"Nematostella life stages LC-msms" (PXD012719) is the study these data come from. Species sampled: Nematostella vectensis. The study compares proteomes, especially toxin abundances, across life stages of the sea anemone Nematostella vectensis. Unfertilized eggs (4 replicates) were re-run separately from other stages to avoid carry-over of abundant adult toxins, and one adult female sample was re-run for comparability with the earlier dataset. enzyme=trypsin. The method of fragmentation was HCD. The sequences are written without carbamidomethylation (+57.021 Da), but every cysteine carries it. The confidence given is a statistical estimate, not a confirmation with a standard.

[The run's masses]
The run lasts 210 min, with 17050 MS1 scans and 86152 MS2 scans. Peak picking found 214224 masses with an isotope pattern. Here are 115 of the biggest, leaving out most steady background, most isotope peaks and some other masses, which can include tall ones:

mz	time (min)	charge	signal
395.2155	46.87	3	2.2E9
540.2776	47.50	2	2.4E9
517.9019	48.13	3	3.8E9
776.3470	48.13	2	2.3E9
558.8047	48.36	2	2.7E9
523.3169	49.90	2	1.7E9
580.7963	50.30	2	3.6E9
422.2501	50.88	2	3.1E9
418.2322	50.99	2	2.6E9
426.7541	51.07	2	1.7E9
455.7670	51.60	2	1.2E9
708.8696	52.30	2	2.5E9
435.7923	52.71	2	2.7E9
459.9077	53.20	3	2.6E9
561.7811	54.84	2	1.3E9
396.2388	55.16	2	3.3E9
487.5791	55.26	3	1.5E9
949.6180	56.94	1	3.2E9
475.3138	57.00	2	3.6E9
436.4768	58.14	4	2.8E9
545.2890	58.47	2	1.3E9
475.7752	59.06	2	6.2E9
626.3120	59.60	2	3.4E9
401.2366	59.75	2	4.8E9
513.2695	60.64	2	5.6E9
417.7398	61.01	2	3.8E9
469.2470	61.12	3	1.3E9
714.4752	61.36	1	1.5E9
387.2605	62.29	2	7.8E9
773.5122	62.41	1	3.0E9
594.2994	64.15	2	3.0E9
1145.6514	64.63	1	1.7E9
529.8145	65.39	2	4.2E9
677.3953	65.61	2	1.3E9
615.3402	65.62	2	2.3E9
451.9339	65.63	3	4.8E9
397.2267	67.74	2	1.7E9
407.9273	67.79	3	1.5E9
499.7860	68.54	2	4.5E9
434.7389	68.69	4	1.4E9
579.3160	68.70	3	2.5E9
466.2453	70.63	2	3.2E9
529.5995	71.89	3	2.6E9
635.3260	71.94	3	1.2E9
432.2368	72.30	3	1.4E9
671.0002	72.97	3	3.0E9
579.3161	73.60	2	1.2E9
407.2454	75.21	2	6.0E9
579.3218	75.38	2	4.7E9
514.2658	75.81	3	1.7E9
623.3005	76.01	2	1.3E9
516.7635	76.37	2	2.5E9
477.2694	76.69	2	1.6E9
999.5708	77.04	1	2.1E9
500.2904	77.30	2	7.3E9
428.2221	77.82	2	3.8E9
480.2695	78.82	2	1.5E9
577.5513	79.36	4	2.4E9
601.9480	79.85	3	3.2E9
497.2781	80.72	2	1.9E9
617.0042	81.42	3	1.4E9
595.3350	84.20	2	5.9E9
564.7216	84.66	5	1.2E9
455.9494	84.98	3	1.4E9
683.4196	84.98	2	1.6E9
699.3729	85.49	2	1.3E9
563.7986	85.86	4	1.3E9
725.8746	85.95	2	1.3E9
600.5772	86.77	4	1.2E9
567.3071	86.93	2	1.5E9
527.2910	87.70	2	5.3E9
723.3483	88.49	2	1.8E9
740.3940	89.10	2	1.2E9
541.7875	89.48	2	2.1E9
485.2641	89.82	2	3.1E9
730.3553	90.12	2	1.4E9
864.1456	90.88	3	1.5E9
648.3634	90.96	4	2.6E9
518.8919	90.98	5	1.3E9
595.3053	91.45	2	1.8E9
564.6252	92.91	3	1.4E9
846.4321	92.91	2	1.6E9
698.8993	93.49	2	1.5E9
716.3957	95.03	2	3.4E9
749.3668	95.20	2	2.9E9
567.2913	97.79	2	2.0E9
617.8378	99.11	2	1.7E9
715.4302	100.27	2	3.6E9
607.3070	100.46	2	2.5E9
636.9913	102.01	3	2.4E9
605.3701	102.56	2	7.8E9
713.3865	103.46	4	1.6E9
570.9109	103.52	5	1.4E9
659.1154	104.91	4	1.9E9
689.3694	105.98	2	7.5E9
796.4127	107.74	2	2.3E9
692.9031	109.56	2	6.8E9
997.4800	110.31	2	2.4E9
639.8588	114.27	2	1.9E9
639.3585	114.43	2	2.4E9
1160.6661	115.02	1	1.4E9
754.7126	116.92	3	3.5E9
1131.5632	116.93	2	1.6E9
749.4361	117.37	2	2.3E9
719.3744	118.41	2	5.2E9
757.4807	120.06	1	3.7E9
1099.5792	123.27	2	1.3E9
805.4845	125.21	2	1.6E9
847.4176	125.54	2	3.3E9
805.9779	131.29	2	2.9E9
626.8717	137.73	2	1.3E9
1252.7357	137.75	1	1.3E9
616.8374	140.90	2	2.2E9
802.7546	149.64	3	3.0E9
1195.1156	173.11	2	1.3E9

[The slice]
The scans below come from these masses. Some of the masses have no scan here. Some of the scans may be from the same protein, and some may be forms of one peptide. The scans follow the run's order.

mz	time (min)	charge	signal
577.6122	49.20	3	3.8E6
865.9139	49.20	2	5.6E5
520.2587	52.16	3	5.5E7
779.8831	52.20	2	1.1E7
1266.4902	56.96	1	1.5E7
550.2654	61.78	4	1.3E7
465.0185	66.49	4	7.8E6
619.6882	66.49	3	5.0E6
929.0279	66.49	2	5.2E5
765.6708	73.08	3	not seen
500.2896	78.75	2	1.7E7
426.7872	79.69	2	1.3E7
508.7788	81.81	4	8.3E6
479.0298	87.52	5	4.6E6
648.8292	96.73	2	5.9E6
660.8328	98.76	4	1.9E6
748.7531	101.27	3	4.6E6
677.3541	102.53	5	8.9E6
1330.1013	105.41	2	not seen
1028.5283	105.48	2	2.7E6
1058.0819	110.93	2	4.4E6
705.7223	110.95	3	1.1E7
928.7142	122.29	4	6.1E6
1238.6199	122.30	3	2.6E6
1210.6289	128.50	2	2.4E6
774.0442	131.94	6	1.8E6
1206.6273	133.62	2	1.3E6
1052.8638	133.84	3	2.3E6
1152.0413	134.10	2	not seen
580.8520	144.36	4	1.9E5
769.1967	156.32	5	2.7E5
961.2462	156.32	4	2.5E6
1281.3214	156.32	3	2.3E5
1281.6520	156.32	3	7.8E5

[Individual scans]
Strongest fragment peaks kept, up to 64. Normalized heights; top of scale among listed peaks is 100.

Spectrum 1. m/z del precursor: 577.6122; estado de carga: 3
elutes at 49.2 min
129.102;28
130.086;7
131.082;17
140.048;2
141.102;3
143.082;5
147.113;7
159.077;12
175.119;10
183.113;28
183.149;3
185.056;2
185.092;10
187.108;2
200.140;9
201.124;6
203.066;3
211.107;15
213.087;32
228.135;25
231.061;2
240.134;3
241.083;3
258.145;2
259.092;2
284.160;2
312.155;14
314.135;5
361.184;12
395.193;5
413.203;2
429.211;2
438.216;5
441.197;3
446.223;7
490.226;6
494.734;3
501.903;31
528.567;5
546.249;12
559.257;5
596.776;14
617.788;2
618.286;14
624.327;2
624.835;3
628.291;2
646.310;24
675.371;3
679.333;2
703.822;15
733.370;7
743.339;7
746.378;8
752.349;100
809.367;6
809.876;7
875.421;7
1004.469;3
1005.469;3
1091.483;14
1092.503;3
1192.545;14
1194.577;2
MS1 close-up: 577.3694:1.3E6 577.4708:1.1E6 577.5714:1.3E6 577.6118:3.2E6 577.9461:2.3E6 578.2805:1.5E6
Assignments:
ion	m/z
y1	175.119
y3	361.184
y4	490.226
y5	618.286
y6	746.378
y7	875.421
y7^2	438.216
y8	1004.469
y9^2	546.249
y10	1192.545
y10^2	596.776
y11^2	646.310
y12^2	703.822
y13^2	752.349
y13^3	501.903
y14^2	809.367
b2	228.135
y7-18^2	429.211
y13-18^2	743.339
b2-17	211.107
a2	200.140
internal-VT-18	183.113
internal-PD-28	185.092
internal-VT	201.124
internal-PD	213.087
internal-EK-18	240.134
internal-EE-18	241.083
internal-EK	258.145
internal-EE	259.092
internal-PDV	312.155
internal-PDVT	413.203
y14^2 iso1	809.876
y8 iso1	1005.469
Best candidate: INPDVTSEEKQEGER
Match confidence: 99%
Competing matches: nothing close

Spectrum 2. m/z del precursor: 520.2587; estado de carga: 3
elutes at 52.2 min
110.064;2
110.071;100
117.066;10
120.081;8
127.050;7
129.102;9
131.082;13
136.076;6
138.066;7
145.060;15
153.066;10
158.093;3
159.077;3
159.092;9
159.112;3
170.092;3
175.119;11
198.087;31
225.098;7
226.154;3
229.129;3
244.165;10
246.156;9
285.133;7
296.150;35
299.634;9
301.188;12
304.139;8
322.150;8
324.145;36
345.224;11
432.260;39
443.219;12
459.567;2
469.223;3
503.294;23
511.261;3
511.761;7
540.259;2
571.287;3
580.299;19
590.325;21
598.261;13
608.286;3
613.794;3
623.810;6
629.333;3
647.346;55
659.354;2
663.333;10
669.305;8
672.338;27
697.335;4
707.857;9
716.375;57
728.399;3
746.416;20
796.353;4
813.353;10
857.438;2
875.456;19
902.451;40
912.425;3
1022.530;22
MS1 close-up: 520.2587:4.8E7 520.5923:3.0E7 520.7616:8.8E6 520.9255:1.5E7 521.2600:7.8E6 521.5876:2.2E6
Assignments:
ion	m/z
y1	175.119
y2	246.156
y3	345.224
y4	432.260
y5	503.294
y6	590.325
y7	647.346
y8	746.416
y9	875.456
y10	1022.530
y10^2	511.761
y11^2	580.299
y12^2	623.810
y13^2	672.338
y14^2	707.857
b2	145.060
b8	813.353
b9	912.425
y1-17	158.093
y2-17	229.129
y7-18	629.333
y8-18	728.399
y11-18^2	571.287
y13-18^2	663.333
b2-18	127.050
b3-18	198.087
a2	117.066
internal-SA-28	131.082
internal-SA	159.077
internal-SH	225.098
internal-HF	285.133
internal-PSH-18	304.139
internal-PSH	322.150
internal-PSHF	469.223
internal-PSHFE	598.261
internal-PSHFEV	697.335
immonium H	110.071
immonium F	120.081
Best candidate: GSAPSHFEVGSASVAR
Match confidence: 99%
Competing matches: nothing close

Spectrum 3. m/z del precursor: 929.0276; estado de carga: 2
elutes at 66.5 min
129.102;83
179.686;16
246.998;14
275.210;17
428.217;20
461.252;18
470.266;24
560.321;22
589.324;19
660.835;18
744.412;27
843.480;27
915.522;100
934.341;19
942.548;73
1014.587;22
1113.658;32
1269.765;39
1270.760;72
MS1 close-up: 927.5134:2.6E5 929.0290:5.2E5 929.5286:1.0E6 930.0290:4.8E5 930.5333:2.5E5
Assignments:
ion	m/z
y2	275.210
y8	915.522
y9	1014.587
y10	1113.658
b7	744.412
b8	843.480
b9	942.548
y1-18	129.102
Best candidate: KSCIVGVVVPEETALKK
Match confidence: 90%
Competing matches: nothing close

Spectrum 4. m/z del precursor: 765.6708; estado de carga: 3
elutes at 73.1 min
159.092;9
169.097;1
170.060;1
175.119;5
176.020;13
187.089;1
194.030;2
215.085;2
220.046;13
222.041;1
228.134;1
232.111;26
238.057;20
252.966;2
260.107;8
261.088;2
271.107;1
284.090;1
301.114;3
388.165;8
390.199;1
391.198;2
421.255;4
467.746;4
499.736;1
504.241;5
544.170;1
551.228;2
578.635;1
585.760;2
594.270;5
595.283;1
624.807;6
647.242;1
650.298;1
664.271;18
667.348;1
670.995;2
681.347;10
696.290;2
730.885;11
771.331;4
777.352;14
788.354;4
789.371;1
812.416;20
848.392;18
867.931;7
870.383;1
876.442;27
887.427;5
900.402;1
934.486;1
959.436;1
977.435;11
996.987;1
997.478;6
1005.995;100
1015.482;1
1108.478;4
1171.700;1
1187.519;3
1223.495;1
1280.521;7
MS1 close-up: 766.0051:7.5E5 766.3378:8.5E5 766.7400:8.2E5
Assignments:
ion	m/z
y3	390.199
y4	504.241
y5	664.271
y6	777.352
y7	848.392
y8	977.435
y9	1108.478
y10	1223.495
y11	1280.521
b6	788.354
b7	887.427
b8	1015.482
b10	1187.519
b10^2	594.270
y3-17^2	187.089
y5-17	647.242
y8-18	959.436
y12-17^2	696.290
b6-17	771.331
b8-18	997.478
b8-17^2	499.736
b10-17^2	585.760
internal-QGD	301.114
internal-LCN	388.165
immonium W	159.092
Best candidate: WTEKNEVQGDMEALCNNEK
Match confidence: 99%
Competing matches: nothing close

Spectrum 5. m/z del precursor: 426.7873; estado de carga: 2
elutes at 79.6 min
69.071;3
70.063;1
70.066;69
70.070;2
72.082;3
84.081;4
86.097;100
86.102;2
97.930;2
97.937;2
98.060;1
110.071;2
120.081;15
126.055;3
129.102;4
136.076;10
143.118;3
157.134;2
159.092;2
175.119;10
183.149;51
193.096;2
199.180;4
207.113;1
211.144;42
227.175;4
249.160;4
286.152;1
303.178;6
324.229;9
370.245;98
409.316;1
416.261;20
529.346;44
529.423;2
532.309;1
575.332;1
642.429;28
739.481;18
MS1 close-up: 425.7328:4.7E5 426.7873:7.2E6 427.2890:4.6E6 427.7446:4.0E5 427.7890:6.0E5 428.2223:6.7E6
Assignments:
ion	m/z
y1	175.119
y2	303.178
y3	416.261
y4	529.346
y5	642.429
y6	739.481
y6^2	370.245
b2	211.144
b3	324.229
y2-17	286.152
a2	183.149
internal-LL-28	199.180
internal-LL	227.175
immonium P	70.066
immonium L/I	86.097
Best candidate: IPLLLQR
Match confidence: 99%
Competing matches: nothing close

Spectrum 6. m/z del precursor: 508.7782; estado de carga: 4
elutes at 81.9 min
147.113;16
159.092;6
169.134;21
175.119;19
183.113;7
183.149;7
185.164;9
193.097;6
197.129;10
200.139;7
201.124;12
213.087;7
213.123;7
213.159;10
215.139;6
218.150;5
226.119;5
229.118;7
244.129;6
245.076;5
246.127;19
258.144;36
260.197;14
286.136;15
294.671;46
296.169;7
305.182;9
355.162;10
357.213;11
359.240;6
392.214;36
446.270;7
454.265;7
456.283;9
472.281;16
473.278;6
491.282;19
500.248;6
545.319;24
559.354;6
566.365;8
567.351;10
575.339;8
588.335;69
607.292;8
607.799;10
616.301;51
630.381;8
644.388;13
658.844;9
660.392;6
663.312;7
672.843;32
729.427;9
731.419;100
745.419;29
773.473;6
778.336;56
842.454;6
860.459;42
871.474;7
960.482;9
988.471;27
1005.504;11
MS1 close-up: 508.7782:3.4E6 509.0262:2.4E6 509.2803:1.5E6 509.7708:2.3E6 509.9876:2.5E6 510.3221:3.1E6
Assignments:
ion	m/z
y1	147.113
y2	218.150
y3	305.182
y4	392.214
y5	491.282
y6	588.335
y6^2	294.671
b4	500.248
b5	663.312
b6	778.336
b8	988.471
b10^2	616.301
b11^2	672.843
y2-18	200.139
y2-17	201.124
b10-18^2	607.292
a8	960.482
internal-VP-28	169.134
internal-LV-28	185.164
internal-VP	197.129
internal-DP	213.087
internal-LV	213.159
internal-DL	229.118
internal-KD	244.129
internal-DE	245.076
internal-IKD	357.213
internal-DPIK	454.265
internal-KDLV	456.283
internal-PIKDL	567.351
b10-18^2 iso1	607.799
Best candidate: VRDEYDPIKDLVPVSSAK selected as M+1
Match confidence: 90%
Competing matches: nothing close

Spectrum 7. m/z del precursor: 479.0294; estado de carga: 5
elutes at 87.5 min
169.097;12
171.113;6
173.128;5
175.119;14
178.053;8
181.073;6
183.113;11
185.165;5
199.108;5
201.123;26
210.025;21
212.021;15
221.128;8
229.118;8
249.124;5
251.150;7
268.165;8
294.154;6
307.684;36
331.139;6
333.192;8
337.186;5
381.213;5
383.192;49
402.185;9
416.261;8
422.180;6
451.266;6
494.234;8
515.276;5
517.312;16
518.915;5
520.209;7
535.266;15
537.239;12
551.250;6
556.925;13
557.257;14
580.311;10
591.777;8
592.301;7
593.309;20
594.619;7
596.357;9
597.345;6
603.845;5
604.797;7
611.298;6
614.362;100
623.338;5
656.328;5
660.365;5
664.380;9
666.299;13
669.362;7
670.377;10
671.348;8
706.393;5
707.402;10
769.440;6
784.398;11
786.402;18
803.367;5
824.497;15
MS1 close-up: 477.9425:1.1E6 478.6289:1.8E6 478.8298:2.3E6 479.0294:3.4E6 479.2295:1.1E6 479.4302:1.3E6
Assignments: none made
Best candidate: unassigned

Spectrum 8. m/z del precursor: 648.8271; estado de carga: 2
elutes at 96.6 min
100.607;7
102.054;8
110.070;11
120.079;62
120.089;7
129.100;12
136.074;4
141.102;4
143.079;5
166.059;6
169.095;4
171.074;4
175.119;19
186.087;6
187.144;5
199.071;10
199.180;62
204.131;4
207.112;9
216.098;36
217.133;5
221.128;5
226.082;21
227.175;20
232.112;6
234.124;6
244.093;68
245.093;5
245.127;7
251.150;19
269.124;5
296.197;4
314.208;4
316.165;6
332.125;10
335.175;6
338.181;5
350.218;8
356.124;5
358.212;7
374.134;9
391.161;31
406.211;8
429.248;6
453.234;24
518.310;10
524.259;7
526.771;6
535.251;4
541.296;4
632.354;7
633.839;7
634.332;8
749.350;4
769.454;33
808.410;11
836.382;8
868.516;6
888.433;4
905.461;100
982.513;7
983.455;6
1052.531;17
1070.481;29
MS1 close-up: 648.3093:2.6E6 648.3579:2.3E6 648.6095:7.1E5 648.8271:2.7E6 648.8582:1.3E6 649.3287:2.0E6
Assignments:
ion	m/z
y2	204.131
y3	335.175
y4	406.211
y5	535.251
y7	749.350
y8	836.382
y9	983.455
y10	1070.481
b2	227.175
b3	314.208
b3-18	296.197
a2	199.180
internal-EAM	332.125
immonium E	102.054
immonium F	120.079
Best candidate: IISFSDVEAMGK
Match confidence: 99%
Competing matches: nothing close

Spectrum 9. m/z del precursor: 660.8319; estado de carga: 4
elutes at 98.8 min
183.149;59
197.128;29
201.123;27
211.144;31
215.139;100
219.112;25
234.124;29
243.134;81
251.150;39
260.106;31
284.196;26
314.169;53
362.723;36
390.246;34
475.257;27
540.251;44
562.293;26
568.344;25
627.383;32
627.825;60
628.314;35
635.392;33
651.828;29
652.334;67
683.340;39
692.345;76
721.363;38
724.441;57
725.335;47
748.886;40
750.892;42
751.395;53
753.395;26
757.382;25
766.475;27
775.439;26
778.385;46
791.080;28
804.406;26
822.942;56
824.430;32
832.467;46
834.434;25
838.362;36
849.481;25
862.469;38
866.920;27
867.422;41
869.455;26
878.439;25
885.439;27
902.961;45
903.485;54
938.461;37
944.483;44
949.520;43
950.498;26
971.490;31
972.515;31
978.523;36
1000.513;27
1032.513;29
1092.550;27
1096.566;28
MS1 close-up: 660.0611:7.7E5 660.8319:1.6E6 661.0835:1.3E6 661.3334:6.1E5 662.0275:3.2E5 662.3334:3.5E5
Assignments:
ion	m/z
y3	390.246
y5	562.293
y7	824.430
y8	971.490
y14^2	822.942
y15^2	902.961
y17^2	1032.513
b2	243.134
b3	314.169
b12^2	721.363
a2	215.139
Best candidate: IEAVYMQCPLVHQVFVYGDSRK selected as M+1
Match confidence: 90%
Competing matches: nothing close

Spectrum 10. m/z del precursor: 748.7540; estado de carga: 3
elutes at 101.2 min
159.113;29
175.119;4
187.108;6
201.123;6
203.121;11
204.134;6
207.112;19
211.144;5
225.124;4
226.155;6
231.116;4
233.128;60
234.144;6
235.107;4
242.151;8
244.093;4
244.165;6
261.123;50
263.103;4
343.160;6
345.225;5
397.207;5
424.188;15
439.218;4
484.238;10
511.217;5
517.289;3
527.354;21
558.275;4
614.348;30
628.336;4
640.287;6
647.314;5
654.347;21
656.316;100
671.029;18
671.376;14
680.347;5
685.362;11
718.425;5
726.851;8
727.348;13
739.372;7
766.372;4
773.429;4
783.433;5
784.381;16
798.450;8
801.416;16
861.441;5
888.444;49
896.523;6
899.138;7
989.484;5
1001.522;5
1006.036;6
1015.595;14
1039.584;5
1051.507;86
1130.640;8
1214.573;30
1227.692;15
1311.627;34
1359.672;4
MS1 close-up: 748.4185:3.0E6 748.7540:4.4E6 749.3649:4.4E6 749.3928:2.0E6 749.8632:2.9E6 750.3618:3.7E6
Assignments:
ion	m/z
y1	175.119
y6	718.425
y9	1015.595
y17^2	1001.522
b11-18^2	654.347
Best candidate: KIMEDLQELKPTVFISVPR selected as M+1
Match confidence: 40%
Competing matches: nothing close

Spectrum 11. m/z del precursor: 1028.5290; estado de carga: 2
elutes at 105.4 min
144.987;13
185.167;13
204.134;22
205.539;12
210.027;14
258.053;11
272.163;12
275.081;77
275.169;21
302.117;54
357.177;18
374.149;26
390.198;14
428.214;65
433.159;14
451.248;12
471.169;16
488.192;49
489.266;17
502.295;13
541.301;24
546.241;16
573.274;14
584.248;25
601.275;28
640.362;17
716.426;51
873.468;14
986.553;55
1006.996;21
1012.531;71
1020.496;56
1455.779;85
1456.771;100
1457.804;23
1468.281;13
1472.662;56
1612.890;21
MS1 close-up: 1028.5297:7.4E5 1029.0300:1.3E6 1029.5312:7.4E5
Assignments:
ion	m/z
y2	204.134
y3	275.169
y5	502.295
y7	716.426
y14	1455.779
b2	275.081
b3	374.149
b4	488.192
b5	601.275
b2-17	258.053
b4-17	471.169
b5-17	584.248
y14 iso1	1456.771
Best candidate: CNVNLPDNVNSITLNLAGK
Match confidence: 90%
Competing matches: nothing close

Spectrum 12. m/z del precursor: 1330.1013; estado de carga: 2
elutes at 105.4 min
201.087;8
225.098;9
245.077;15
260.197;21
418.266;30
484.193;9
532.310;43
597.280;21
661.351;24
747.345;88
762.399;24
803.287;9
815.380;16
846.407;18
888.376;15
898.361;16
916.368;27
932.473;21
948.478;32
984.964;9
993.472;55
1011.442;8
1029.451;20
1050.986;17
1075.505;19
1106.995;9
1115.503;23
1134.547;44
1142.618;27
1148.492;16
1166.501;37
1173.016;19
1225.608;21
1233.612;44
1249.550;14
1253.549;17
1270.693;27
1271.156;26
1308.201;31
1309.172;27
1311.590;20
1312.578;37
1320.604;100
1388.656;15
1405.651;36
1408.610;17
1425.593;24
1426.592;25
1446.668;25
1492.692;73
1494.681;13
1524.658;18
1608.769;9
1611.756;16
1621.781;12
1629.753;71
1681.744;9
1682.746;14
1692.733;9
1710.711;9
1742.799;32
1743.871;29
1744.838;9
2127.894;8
Assignments:
ion	m/z
y2	260.197
y4	418.266
y5	532.310
y6	661.351
y7	762.399
y8	948.478
y10	1134.547
y11	1233.612
y13	1405.651
y14	1492.692
y15	1629.753
y15^2	815.380
y18^2	993.472
y19^2	1050.986
y20^2	1115.503
y21^2	1173.016
b2	201.087
b8	916.368
b9	1029.451
b10	1166.501
b11	1253.549
b13	1425.593
b14	1524.658
b16	1710.711
y18-17^2	984.964
y20-17^2	1106.995
b8-18	898.361
b9-18	1011.442
b10-18	1148.492
a8	888.376
precursor-18^2	1320.604
internal-HS	225.098
internal-DE	245.077
b13 iso1	1426.592
Best candidate: EAIDEDGWLHSGDVGEWTENGTLK selected as M+1
Match confidence: 99%
Competing matches: nothing close

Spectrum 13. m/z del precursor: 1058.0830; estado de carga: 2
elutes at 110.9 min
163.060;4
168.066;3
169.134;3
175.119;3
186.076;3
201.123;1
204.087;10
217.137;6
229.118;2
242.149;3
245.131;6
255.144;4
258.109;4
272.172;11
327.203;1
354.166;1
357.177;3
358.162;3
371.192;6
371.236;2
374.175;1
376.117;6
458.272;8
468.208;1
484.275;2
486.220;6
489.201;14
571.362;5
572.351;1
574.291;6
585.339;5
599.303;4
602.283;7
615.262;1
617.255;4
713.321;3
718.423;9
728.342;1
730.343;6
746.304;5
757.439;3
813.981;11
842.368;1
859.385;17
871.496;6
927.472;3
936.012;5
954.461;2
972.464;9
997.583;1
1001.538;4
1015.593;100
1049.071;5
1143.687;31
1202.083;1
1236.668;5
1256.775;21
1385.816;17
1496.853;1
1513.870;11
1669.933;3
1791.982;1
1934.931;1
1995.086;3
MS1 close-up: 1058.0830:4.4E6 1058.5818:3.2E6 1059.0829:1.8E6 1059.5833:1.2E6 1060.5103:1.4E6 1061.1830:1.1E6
Assignments:
ion	m/z
y1	175.119
y2	272.172
y3	371.236
y4	458.272
y6	718.423
y9	1015.593
y10	1143.687
y10^2	572.351
y11	1256.775
y12	1385.816
y13	1513.870
y13^2	757.439
y14^2	813.981
y15^2	871.496
y16^2	936.012
y17^2	1001.538
b2	245.131
b3	374.175
b4	489.201
b5	602.283
b6	730.343
b7	859.385
b8	972.464
y2-17	255.144
y9-18	997.583
y13-17	1496.853
b6-17	713.321
b7-17	842.368
b8-18	954.461
a2	217.137
a5	574.291
precursor-18^2	1049.071
internal-TV	201.123
internal-DL	229.118
internal-LQ	242.149
internal-QE	258.109
internal-KPT	327.203
internal-DLQ	357.177
internal-EDL	358.162
internal-LQE	371.192
internal-MED	376.117
internal-LQEL	484.275
internal-EDLQ	486.220
Best candidate: IMEDLQELKPTVFISVPR
Match confidence: 99%
Competing matches: nothing close

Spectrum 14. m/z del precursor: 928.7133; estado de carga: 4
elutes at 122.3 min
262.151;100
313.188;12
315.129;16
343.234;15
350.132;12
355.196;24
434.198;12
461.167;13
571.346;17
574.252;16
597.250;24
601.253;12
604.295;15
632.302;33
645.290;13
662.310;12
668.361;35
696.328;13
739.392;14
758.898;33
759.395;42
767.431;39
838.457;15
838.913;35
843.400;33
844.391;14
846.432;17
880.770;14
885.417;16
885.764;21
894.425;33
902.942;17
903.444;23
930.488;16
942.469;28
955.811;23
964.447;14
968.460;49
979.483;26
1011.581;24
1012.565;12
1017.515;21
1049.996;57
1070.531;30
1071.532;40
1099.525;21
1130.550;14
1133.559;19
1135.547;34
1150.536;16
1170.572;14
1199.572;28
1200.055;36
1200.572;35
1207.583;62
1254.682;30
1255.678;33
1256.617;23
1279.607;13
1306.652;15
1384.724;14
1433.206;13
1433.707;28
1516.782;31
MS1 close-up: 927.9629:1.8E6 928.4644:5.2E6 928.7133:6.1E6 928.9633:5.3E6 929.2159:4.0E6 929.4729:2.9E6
Assignments:
ion	m/z
y2	262.151
y4	434.198
y6	696.328
y7	843.400
y8	942.469
y9	1070.531
y10	1207.583
y10^2	604.295
y11	1306.652
y13	1516.782
y13^2	758.898
y14^2	838.913
y15^2	902.942
y16^2	968.460
y17^2	1049.996
y18^2	1099.525
y20^2	1199.572
y24^2	1433.206
y24^3	955.811
y25^3	979.483
y27^3	1071.532
y29^3	1133.559
b3	313.188
b6	662.310
b8	846.432
y15-17^2	894.425
b6-17	645.290
internal-QGE	315.129
internal-GEY	350.132
internal-PEK	355.196
internal-PEKIEA	668.361
y13^2 iso1	759.395
y15^2 iso1	903.444
y24^2 iso1	1433.707
Best candidate: LAQGEYIAPEKIEAVYMQCPLVHQVFVYGDSR selected as M+1
Match confidence: 99%
Competing matches: nothing close

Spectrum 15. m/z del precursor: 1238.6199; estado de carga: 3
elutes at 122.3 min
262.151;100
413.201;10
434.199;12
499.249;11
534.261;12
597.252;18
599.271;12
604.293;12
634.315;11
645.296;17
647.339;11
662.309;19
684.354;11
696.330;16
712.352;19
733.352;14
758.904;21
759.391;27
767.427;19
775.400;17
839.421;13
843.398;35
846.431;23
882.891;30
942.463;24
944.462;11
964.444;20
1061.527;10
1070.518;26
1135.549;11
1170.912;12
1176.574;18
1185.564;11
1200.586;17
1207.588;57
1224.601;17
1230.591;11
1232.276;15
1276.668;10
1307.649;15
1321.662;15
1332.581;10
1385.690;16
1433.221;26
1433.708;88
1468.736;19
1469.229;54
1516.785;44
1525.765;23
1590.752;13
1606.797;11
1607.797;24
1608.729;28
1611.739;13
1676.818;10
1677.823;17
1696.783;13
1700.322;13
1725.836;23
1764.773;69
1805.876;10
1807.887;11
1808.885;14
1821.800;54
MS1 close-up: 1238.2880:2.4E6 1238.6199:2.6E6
Assignments:
ion	m/z
y2	262.151
y4	434.199
y5	597.252
y6	696.330
y7	843.398
y8	942.463
y9	1070.518
y10	1207.588
y10^2	604.293
y13	1516.785
y13^2	758.904
y14	1676.818
y15	1805.876
y19^2	1135.549
y24^2	1433.708
y25^2	1469.229
y26^2	1525.765
y29^2	1700.322
y30^3	1176.574
b5	499.249
b6	662.309
b7	775.400
b8	846.431
b23^2	1321.662
b24^2	1385.690
b30^2	1725.836
y7-18^2	413.201
b6-17	645.296
a6	634.315
precursor-17^3	1232.276
y14 iso1	1677.823
Best candidate: LAQGEYIAPEKIEAVYMQ(+0.98)CPLVHQVFVYGDSR selected as M+2
Match confidence: 90%
Competing matches: nothing close

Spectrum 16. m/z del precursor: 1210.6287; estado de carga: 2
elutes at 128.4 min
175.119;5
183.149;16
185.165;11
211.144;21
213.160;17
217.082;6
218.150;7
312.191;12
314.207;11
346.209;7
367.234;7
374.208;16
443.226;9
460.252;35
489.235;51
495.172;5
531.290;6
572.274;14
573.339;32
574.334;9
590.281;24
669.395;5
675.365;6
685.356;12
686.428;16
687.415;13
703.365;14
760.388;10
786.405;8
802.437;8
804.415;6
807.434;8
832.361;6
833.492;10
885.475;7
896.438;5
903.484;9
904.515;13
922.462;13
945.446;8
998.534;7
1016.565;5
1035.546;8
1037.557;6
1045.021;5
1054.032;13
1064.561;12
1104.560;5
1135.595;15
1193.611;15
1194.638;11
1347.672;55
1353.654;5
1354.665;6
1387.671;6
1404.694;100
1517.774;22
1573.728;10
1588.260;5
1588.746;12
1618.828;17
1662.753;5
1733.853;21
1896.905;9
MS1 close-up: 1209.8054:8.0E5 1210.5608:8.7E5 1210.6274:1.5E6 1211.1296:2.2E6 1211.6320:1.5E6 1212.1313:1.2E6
Assignments:
ion	m/z
y2	218.150
y3	346.209
y4	460.252
y5	573.339
y6	686.428
y7	833.492
y9	1064.561
y10	1135.595
y12	1347.672
y13	1404.694
y14	1517.774
y15	1618.828
y16	1733.853
y17	1896.905
y19^2	1054.032
y20^2	1104.560
b2	213.160
b3	314.207
b6	687.415
b7	802.437
b8	903.484
b9	1016.565
y4-17	443.226
y13-17	1387.671
y19-18^2	1045.021
b6-18	669.395
b8-18	885.475
a2	185.165
internal-PL-28	183.149
internal-PL	211.144
internal-DT	217.082
internal-ITP	312.191
internal-PLY	374.208
internal-PLYD	489.235
internal-PLYDT	590.281
internal-PLYDTL	703.365
Best candidate: VITPLYDTLGPDACAFIINQAK
Match confidence: 99%
Competing matches: nothing close

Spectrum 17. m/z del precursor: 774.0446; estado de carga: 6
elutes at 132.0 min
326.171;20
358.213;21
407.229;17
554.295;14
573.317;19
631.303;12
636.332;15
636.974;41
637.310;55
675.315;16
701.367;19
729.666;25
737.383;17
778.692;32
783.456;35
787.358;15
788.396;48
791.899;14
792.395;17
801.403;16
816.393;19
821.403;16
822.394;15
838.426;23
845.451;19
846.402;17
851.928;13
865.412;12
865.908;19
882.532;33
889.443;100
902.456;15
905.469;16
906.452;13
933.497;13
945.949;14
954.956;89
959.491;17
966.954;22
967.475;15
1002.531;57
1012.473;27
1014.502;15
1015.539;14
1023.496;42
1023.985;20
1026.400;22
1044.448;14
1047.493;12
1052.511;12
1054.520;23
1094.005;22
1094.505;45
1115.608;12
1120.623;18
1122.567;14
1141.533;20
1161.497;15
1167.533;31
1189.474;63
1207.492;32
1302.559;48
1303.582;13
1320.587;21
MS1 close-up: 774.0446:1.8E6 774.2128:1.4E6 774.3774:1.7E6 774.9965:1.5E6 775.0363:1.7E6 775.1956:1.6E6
Assignments:
ion	m/z
y13^2	791.899
y16^2	954.956
y16^3	636.974
y17^2	1012.473
y17^3	675.315
y18^2	1094.005
y18^3	729.666
y19^2	1167.533
y19^3	778.692
y20^3	816.393
y16-18^2	945.949
b3-18	326.171
b7-18	787.358
internal-PFL	358.213
y16^3 iso1	637.310
y13^2 iso1	792.395
y18^2 iso1	1094.505
Best candidate: EITFENAEELTEEGKPFLLLFYDPNDHHSIEEFKEEVAK selected as M+2
Match confidence: 60%
Competing matches: nothing close

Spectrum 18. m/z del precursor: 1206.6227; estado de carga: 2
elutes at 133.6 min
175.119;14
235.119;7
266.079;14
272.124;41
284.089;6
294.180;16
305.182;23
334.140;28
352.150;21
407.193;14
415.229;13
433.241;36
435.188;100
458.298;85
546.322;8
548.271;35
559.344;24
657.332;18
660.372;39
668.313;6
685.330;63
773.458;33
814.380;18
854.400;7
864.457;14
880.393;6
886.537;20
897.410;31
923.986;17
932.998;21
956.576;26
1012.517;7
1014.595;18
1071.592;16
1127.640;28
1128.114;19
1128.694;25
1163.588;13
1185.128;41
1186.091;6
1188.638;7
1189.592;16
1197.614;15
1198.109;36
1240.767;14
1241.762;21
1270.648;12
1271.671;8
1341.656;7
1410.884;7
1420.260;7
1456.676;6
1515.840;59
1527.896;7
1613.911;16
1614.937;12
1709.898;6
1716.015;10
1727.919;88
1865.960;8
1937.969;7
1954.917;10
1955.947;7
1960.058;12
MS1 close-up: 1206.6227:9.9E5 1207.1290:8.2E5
Assignments:
ion	m/z
y4	458.298
y5	559.344
y9	956.576
y14	1515.840
y16	1727.919
y16^2	864.457
y17^2	932.998
b2	272.124
b3	435.188
b4	548.271
b5	685.330
b7	897.410
b11	1341.656
b12	1456.676
b14^2	814.380
y16-18	1709.898
y17-18^2	923.986
y18-18	1960.058
a3	407.193
a5	657.332
precursor-18^2	1197.614
precursor-17^2	1198.109
internal-HP	235.119
Best candidate: (+43.01)-DIYLHPDPFTVDNGLLTPTLK
Match confidence: 80%
Competing matches: nothing close

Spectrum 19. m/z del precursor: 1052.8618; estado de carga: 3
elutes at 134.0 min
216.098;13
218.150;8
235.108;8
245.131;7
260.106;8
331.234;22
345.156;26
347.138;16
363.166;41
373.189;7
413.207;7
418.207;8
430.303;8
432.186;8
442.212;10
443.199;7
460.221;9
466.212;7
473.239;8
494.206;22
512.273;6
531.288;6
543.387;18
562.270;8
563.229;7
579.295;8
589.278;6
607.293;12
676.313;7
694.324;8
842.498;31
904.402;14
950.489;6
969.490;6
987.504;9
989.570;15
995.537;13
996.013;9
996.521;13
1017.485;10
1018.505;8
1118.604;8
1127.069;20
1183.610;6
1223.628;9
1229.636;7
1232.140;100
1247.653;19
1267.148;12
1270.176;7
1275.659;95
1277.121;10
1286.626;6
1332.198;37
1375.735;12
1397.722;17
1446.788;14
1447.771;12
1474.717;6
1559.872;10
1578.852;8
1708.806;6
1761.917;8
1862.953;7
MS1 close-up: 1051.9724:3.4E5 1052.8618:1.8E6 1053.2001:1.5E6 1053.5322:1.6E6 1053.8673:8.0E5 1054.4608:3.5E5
Assignments:
ion	m/z
y2	218.150
y3	331.234
y4	430.303
y5	543.387
y8	842.498
y9	989.570
y10	1118.604
y11	1247.653
y12	1375.735
y13	1446.788
y14	1559.872
y16	1761.917
y17	1862.953
y18^2	996.013
y20^2	1127.069
y21^2	1183.610
y22^2	1232.140
y23^2	1275.659
y24^2	1332.198
y25^2	1397.722
b2	235.108
b3	363.166
b4	494.206
b5	607.293
b6	694.324
y11-18	1229.636
y18-17^2	987.504
y22-17^2	1223.628
y23-17^2	1267.148
b3-18	345.156
b5-18	589.278
b6-18	676.313
a4	466.212
a5	579.295
internal-SQ	216.098
internal-ML	245.131
internal-QM	260.106
internal-SQM	347.138
internal-QML	373.189
internal-SQML	460.221
internal-PIFD	473.239
internal-PSDLV	512.273
y18^2 iso1	996.521
Best candidate: FSQMLSPIFDQTSDIAKEEFPSDLVLAK
Match confidence: 99%
Competing matches: nothing close

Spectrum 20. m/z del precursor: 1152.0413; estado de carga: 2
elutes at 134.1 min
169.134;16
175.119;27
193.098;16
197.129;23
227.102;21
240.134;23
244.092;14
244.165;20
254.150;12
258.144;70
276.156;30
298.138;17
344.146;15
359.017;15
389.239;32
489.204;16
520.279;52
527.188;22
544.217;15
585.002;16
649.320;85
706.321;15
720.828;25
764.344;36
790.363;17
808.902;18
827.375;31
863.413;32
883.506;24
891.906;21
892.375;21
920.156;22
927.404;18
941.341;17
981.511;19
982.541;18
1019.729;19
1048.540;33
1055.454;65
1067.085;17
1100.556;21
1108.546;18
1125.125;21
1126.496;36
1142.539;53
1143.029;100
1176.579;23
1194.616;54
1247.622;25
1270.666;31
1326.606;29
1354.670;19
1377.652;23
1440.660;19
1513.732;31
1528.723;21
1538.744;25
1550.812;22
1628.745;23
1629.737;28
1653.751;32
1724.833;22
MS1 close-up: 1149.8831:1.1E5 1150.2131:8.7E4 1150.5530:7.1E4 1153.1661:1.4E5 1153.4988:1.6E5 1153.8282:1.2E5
Assignments:
ion	m/z
y2	276.156
y3	389.239
y4	520.279
y5	649.320
y6	764.344
y7	863.413
y10	1176.579
y11	1247.622
y13	1513.732
y14	1628.745
b10	1055.454
b11	1126.496
b15	1538.744
b16	1653.751
b16^2	827.375
b17^2	891.906
y2-18	258.144
y15-17	1724.833
b6-17	544.217
precursor-18^2	1142.539
precursor-17^2	1143.029
internal-VDE	344.146
internal-DEML	489.204
y14 iso1	1629.737
Best candidate: AGGNNFLDHEAEAIVDEMLEK selected as M+1
Match confidence: 99%
Competing matches: nothing close

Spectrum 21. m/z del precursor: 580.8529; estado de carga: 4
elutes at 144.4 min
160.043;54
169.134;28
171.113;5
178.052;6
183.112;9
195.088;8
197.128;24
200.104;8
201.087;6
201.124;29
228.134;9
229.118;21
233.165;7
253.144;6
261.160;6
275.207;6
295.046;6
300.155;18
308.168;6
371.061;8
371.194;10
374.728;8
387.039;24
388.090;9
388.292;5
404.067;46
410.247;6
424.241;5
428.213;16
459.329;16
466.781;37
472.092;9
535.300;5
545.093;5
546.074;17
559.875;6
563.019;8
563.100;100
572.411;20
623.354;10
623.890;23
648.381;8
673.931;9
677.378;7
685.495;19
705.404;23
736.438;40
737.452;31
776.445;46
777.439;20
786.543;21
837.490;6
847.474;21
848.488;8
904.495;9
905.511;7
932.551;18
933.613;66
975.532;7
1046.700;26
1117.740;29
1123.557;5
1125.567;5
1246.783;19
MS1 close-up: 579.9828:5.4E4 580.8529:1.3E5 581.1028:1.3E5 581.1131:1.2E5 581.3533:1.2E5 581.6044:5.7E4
Assignments:
ion	m/z
y2	275.207
y3	388.292
y4	459.329
y5	572.411
y6	685.495
y7	786.543
y8	933.613
y9	1046.700
y10	1117.740
y11	1246.783
y11^2	623.890
y14^2	737.452
b3	228.134
b6	535.300
b7	648.381
b8	705.404
b9	776.445
b10	847.474
b10^2	424.241
b11	904.495
b12	975.532
internal-GAA	200.104
internal-AVE	300.155
internal-AVEA	371.194
Best candidate: GAVGHLLGAAGAVEAIFTILALKK
Match confidence: 90%
Competing matches: nothing close

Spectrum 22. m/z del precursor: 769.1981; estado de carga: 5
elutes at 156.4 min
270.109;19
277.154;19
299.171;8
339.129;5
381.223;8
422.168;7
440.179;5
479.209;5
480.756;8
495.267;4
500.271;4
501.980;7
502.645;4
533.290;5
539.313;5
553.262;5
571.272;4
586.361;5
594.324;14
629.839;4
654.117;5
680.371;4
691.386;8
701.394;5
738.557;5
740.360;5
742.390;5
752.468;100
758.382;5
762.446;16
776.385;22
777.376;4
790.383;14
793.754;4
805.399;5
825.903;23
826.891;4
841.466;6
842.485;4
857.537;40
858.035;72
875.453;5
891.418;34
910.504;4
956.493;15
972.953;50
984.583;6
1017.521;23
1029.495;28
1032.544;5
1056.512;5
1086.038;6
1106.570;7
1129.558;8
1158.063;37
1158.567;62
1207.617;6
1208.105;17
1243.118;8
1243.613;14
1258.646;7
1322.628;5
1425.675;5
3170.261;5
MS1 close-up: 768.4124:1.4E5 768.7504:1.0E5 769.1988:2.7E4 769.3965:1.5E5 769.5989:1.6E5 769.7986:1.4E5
Assignments:
ion	m/z
y3	381.223
y4	495.267
y5	594.324
y6	691.386
y12	1322.628
y14^2	790.383
y15^2	825.903
y16^2	891.418
y17^2	972.953
y18^2	1029.495
y19^2	1086.038
y20^2	1129.558
y21^2	1158.063
y22^3	805.399
y23^2	1243.118
b2	277.154
b4	479.209
b7	776.385
b10	1017.521
b13	1258.646
b7-18	758.382
internal-AGLG	299.171
y21^2 iso1	1158.567
y23^2 iso1	1243.613
Best candidate: YLSDPTVLAGLGAVAVGSLLYMATRPSESACPVNPHK
Match confidence: 99%
Competing matches: nothing close

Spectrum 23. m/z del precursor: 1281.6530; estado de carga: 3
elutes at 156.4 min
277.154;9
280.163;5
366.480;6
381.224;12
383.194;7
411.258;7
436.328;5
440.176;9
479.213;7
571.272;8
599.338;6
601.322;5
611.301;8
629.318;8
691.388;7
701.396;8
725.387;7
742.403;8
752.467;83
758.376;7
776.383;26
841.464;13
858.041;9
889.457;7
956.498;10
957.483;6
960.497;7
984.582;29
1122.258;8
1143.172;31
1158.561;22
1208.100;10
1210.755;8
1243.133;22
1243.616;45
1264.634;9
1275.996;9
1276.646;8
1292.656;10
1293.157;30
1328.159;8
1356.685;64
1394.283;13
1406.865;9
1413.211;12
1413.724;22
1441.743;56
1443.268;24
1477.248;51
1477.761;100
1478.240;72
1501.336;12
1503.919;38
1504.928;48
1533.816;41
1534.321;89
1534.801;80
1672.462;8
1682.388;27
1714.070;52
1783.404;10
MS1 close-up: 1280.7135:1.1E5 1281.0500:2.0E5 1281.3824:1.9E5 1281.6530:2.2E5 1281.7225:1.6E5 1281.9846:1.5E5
Assignments:
ion	m/z
y3	381.224
y6	691.388
y23^2	1243.133
y24^2	1292.656
y25^2	1328.159
y26^2	1356.685
y27^2	1413.211
y28^2	1441.743
y29^2	1477.248
y30^2	1533.816
y33^2	1682.388
y35^2	1783.404
b2	277.154
b4	479.213
b7	776.383
b8	889.457
b9	960.497
b7-18	758.376
internal-PTVL	411.258
y24^2 iso1	1293.157
y27^2 iso1	1413.724
y29^2 iso1	1477.761
y30^2 iso1	1534.321
Best candidate: YLSDPTVLAGLGAVAVGSLLYMATRPSESACPVNPHK selected as M+1
Match confidence: 90%
Competing matches: nothing close

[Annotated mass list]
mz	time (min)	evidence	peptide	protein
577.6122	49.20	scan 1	INPDVTSEEKQEGER	Long-chain-fatty-acid--CoA ligase (A7RQC0)
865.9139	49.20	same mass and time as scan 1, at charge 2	INPDVTSEEKQEGER	Long-chain-fatty-acid--CoA ligase (A7RQC0)
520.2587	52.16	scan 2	GSAPSHFEVGSASVAR	40S ribosomal protein S19 (A7SN77)
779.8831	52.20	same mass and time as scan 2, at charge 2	GSAPSHFEVGSASVAR	40S ribosomal protein S19 (A7SN77)
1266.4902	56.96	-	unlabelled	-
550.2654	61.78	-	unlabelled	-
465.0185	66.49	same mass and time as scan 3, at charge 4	KSCIVGVVVPEETALKK	Long-chain-fatty-acid--CoA ligase (A7RQC0)
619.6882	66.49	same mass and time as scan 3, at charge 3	KSCIVGVVVPEETALKK	Long-chain-fatty-acid--CoA ligase (A7RQC0)
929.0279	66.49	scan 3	KSCIVGVVVPEETALKK	Long-chain-fatty-acid--CoA ligase (A7RQC0)
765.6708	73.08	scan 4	WTEKNEVQGDMEALCNNEK	Long-chain-fatty-acid--CoA ligase (A7RQC0)
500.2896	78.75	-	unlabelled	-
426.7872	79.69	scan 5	IPLLLQR	Long-chain-fatty-acid--CoA ligase (A7RQC0)
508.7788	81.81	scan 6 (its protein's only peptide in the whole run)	VRDEYDPIKDLVPVSSAK selected as M+1	Pleiotropic regulator 1 (A7SSI1) (rests on one peptide)
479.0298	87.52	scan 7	unlabelled	-
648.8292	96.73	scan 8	IISFSDVEAMGK	Long-chain-fatty-acid--CoA ligase (A7RQC0)
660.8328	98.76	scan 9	IEAVYMQCPLVHQVFVYGDSRK selected as M+1	Long-chain-fatty-acid--CoA ligase (A7RQC0)
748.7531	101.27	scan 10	KIMEDLQELKPTVFISVPR selected as M+1 (only a guess)	Long-chain-fatty-acid--CoA ligase (A7RQC0), if the peptide is right
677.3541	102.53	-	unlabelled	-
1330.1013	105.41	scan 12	EAIDEDGWLHSGDVGEWTENGTLK selected as M+1	Long-chain-fatty-acid--CoA ligase (A7RQC0)
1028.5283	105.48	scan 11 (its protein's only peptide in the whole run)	CNVNLPDNVNSITLNLAGK	Small ribosomal subunit protein mS25 (A7SU42) (rests on one peptide)
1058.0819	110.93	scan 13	IMEDLQELKPTVFISVPR	Long-chain-fatty-acid--CoA ligase (A7RQC0)
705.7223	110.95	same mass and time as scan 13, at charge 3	IMEDLQELKPTVFISVPR	Long-chain-fatty-acid--CoA ligase (A7RQC0)
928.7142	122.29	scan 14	LAQGEYIAPEKIEAVYMQCPLVHQVFVYGDSR selected as M+1	Long-chain-fatty-acid--CoA ligase (A7RQC0)
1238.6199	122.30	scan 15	LAQGEYIAPEKIEAVYMQ(+0.98)CPLVHQVFVYGDSR selected as M+2	Long-chain-fatty-acid--CoA ligase (A7RQC0)
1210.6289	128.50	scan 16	VITPLYDTLGPDACAFIINQAK	Long-chain-fatty-acid--CoA ligase (A7RQC0)
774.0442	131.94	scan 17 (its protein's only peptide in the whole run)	EITFENAEELTEEGKPFLLLFYDPNDHHSIEEFKEEVAK selected as M+2 (uncertain)	Thioredoxin domain-containing protein (A7SG87), if the peptide is right (rests on one peptide)
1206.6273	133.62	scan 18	(+43.01)-DIYLHPDPFTVDNGLLTPTLK (uncertain)	Long-chain-fatty-acid--CoA ligase (A7RQC0), if the peptide is right
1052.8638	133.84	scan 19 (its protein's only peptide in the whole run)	FSQMLSPIFDQTSDIAKEEFPSDLVLAK	Thioredoxin domain-containing protein (A7SG87) (rests on one peptide)
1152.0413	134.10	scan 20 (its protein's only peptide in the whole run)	AGGNNFLDHEAEAIVDEMLEK selected as M+1	EF-hand domain-containing protein (A7SIS2) (rests on one peptide)
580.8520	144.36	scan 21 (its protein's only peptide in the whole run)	GAVGHLLGAAGAVEAIFTILALKK	beta-ketoacyl-[acyl-carrier-protein] synthase I (A7SG79) (rests on one peptide)
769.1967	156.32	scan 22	YLSDPTVLAGLGAVAVGSLLYMATRPSESACPVNPHK	Long-chain-fatty-acid--CoA ligase (A7RQC0)
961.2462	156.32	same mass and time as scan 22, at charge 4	YLSDPTVLAGLGAVAVGSLLYMATRPSESACPVNPHK	Long-chain-fatty-acid--CoA ligase (A7RQC0)
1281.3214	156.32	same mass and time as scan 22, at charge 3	YLSDPTVLAGLGAVAVGSLLYMATRPSESACPVNPHK	Long-chain-fatty-acid--CoA ligase (A7RQC0)
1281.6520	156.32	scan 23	YLSDPTVLAGLGAVAVGSLLYMATRPSESACPVNPHK selected as M+1	Long-chain-fatty-acid--CoA ligase (A7RQC0)

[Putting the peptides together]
- Scans 1, 3, 4, 5, 8, 9, 12, 13, 14, 15, 16, 22 and 23: 11 peptides of Long-chain-fatty-acid--CoA ligase (NEMVEDRAFT_v1g239941, A7RQC0). These scans cover residues 12-48, 162-183, 194-200, 213-227, 232-243, 339-356, 485-508 and 519-586 of its 655 residues. Scans 10 and 18 may belong here too.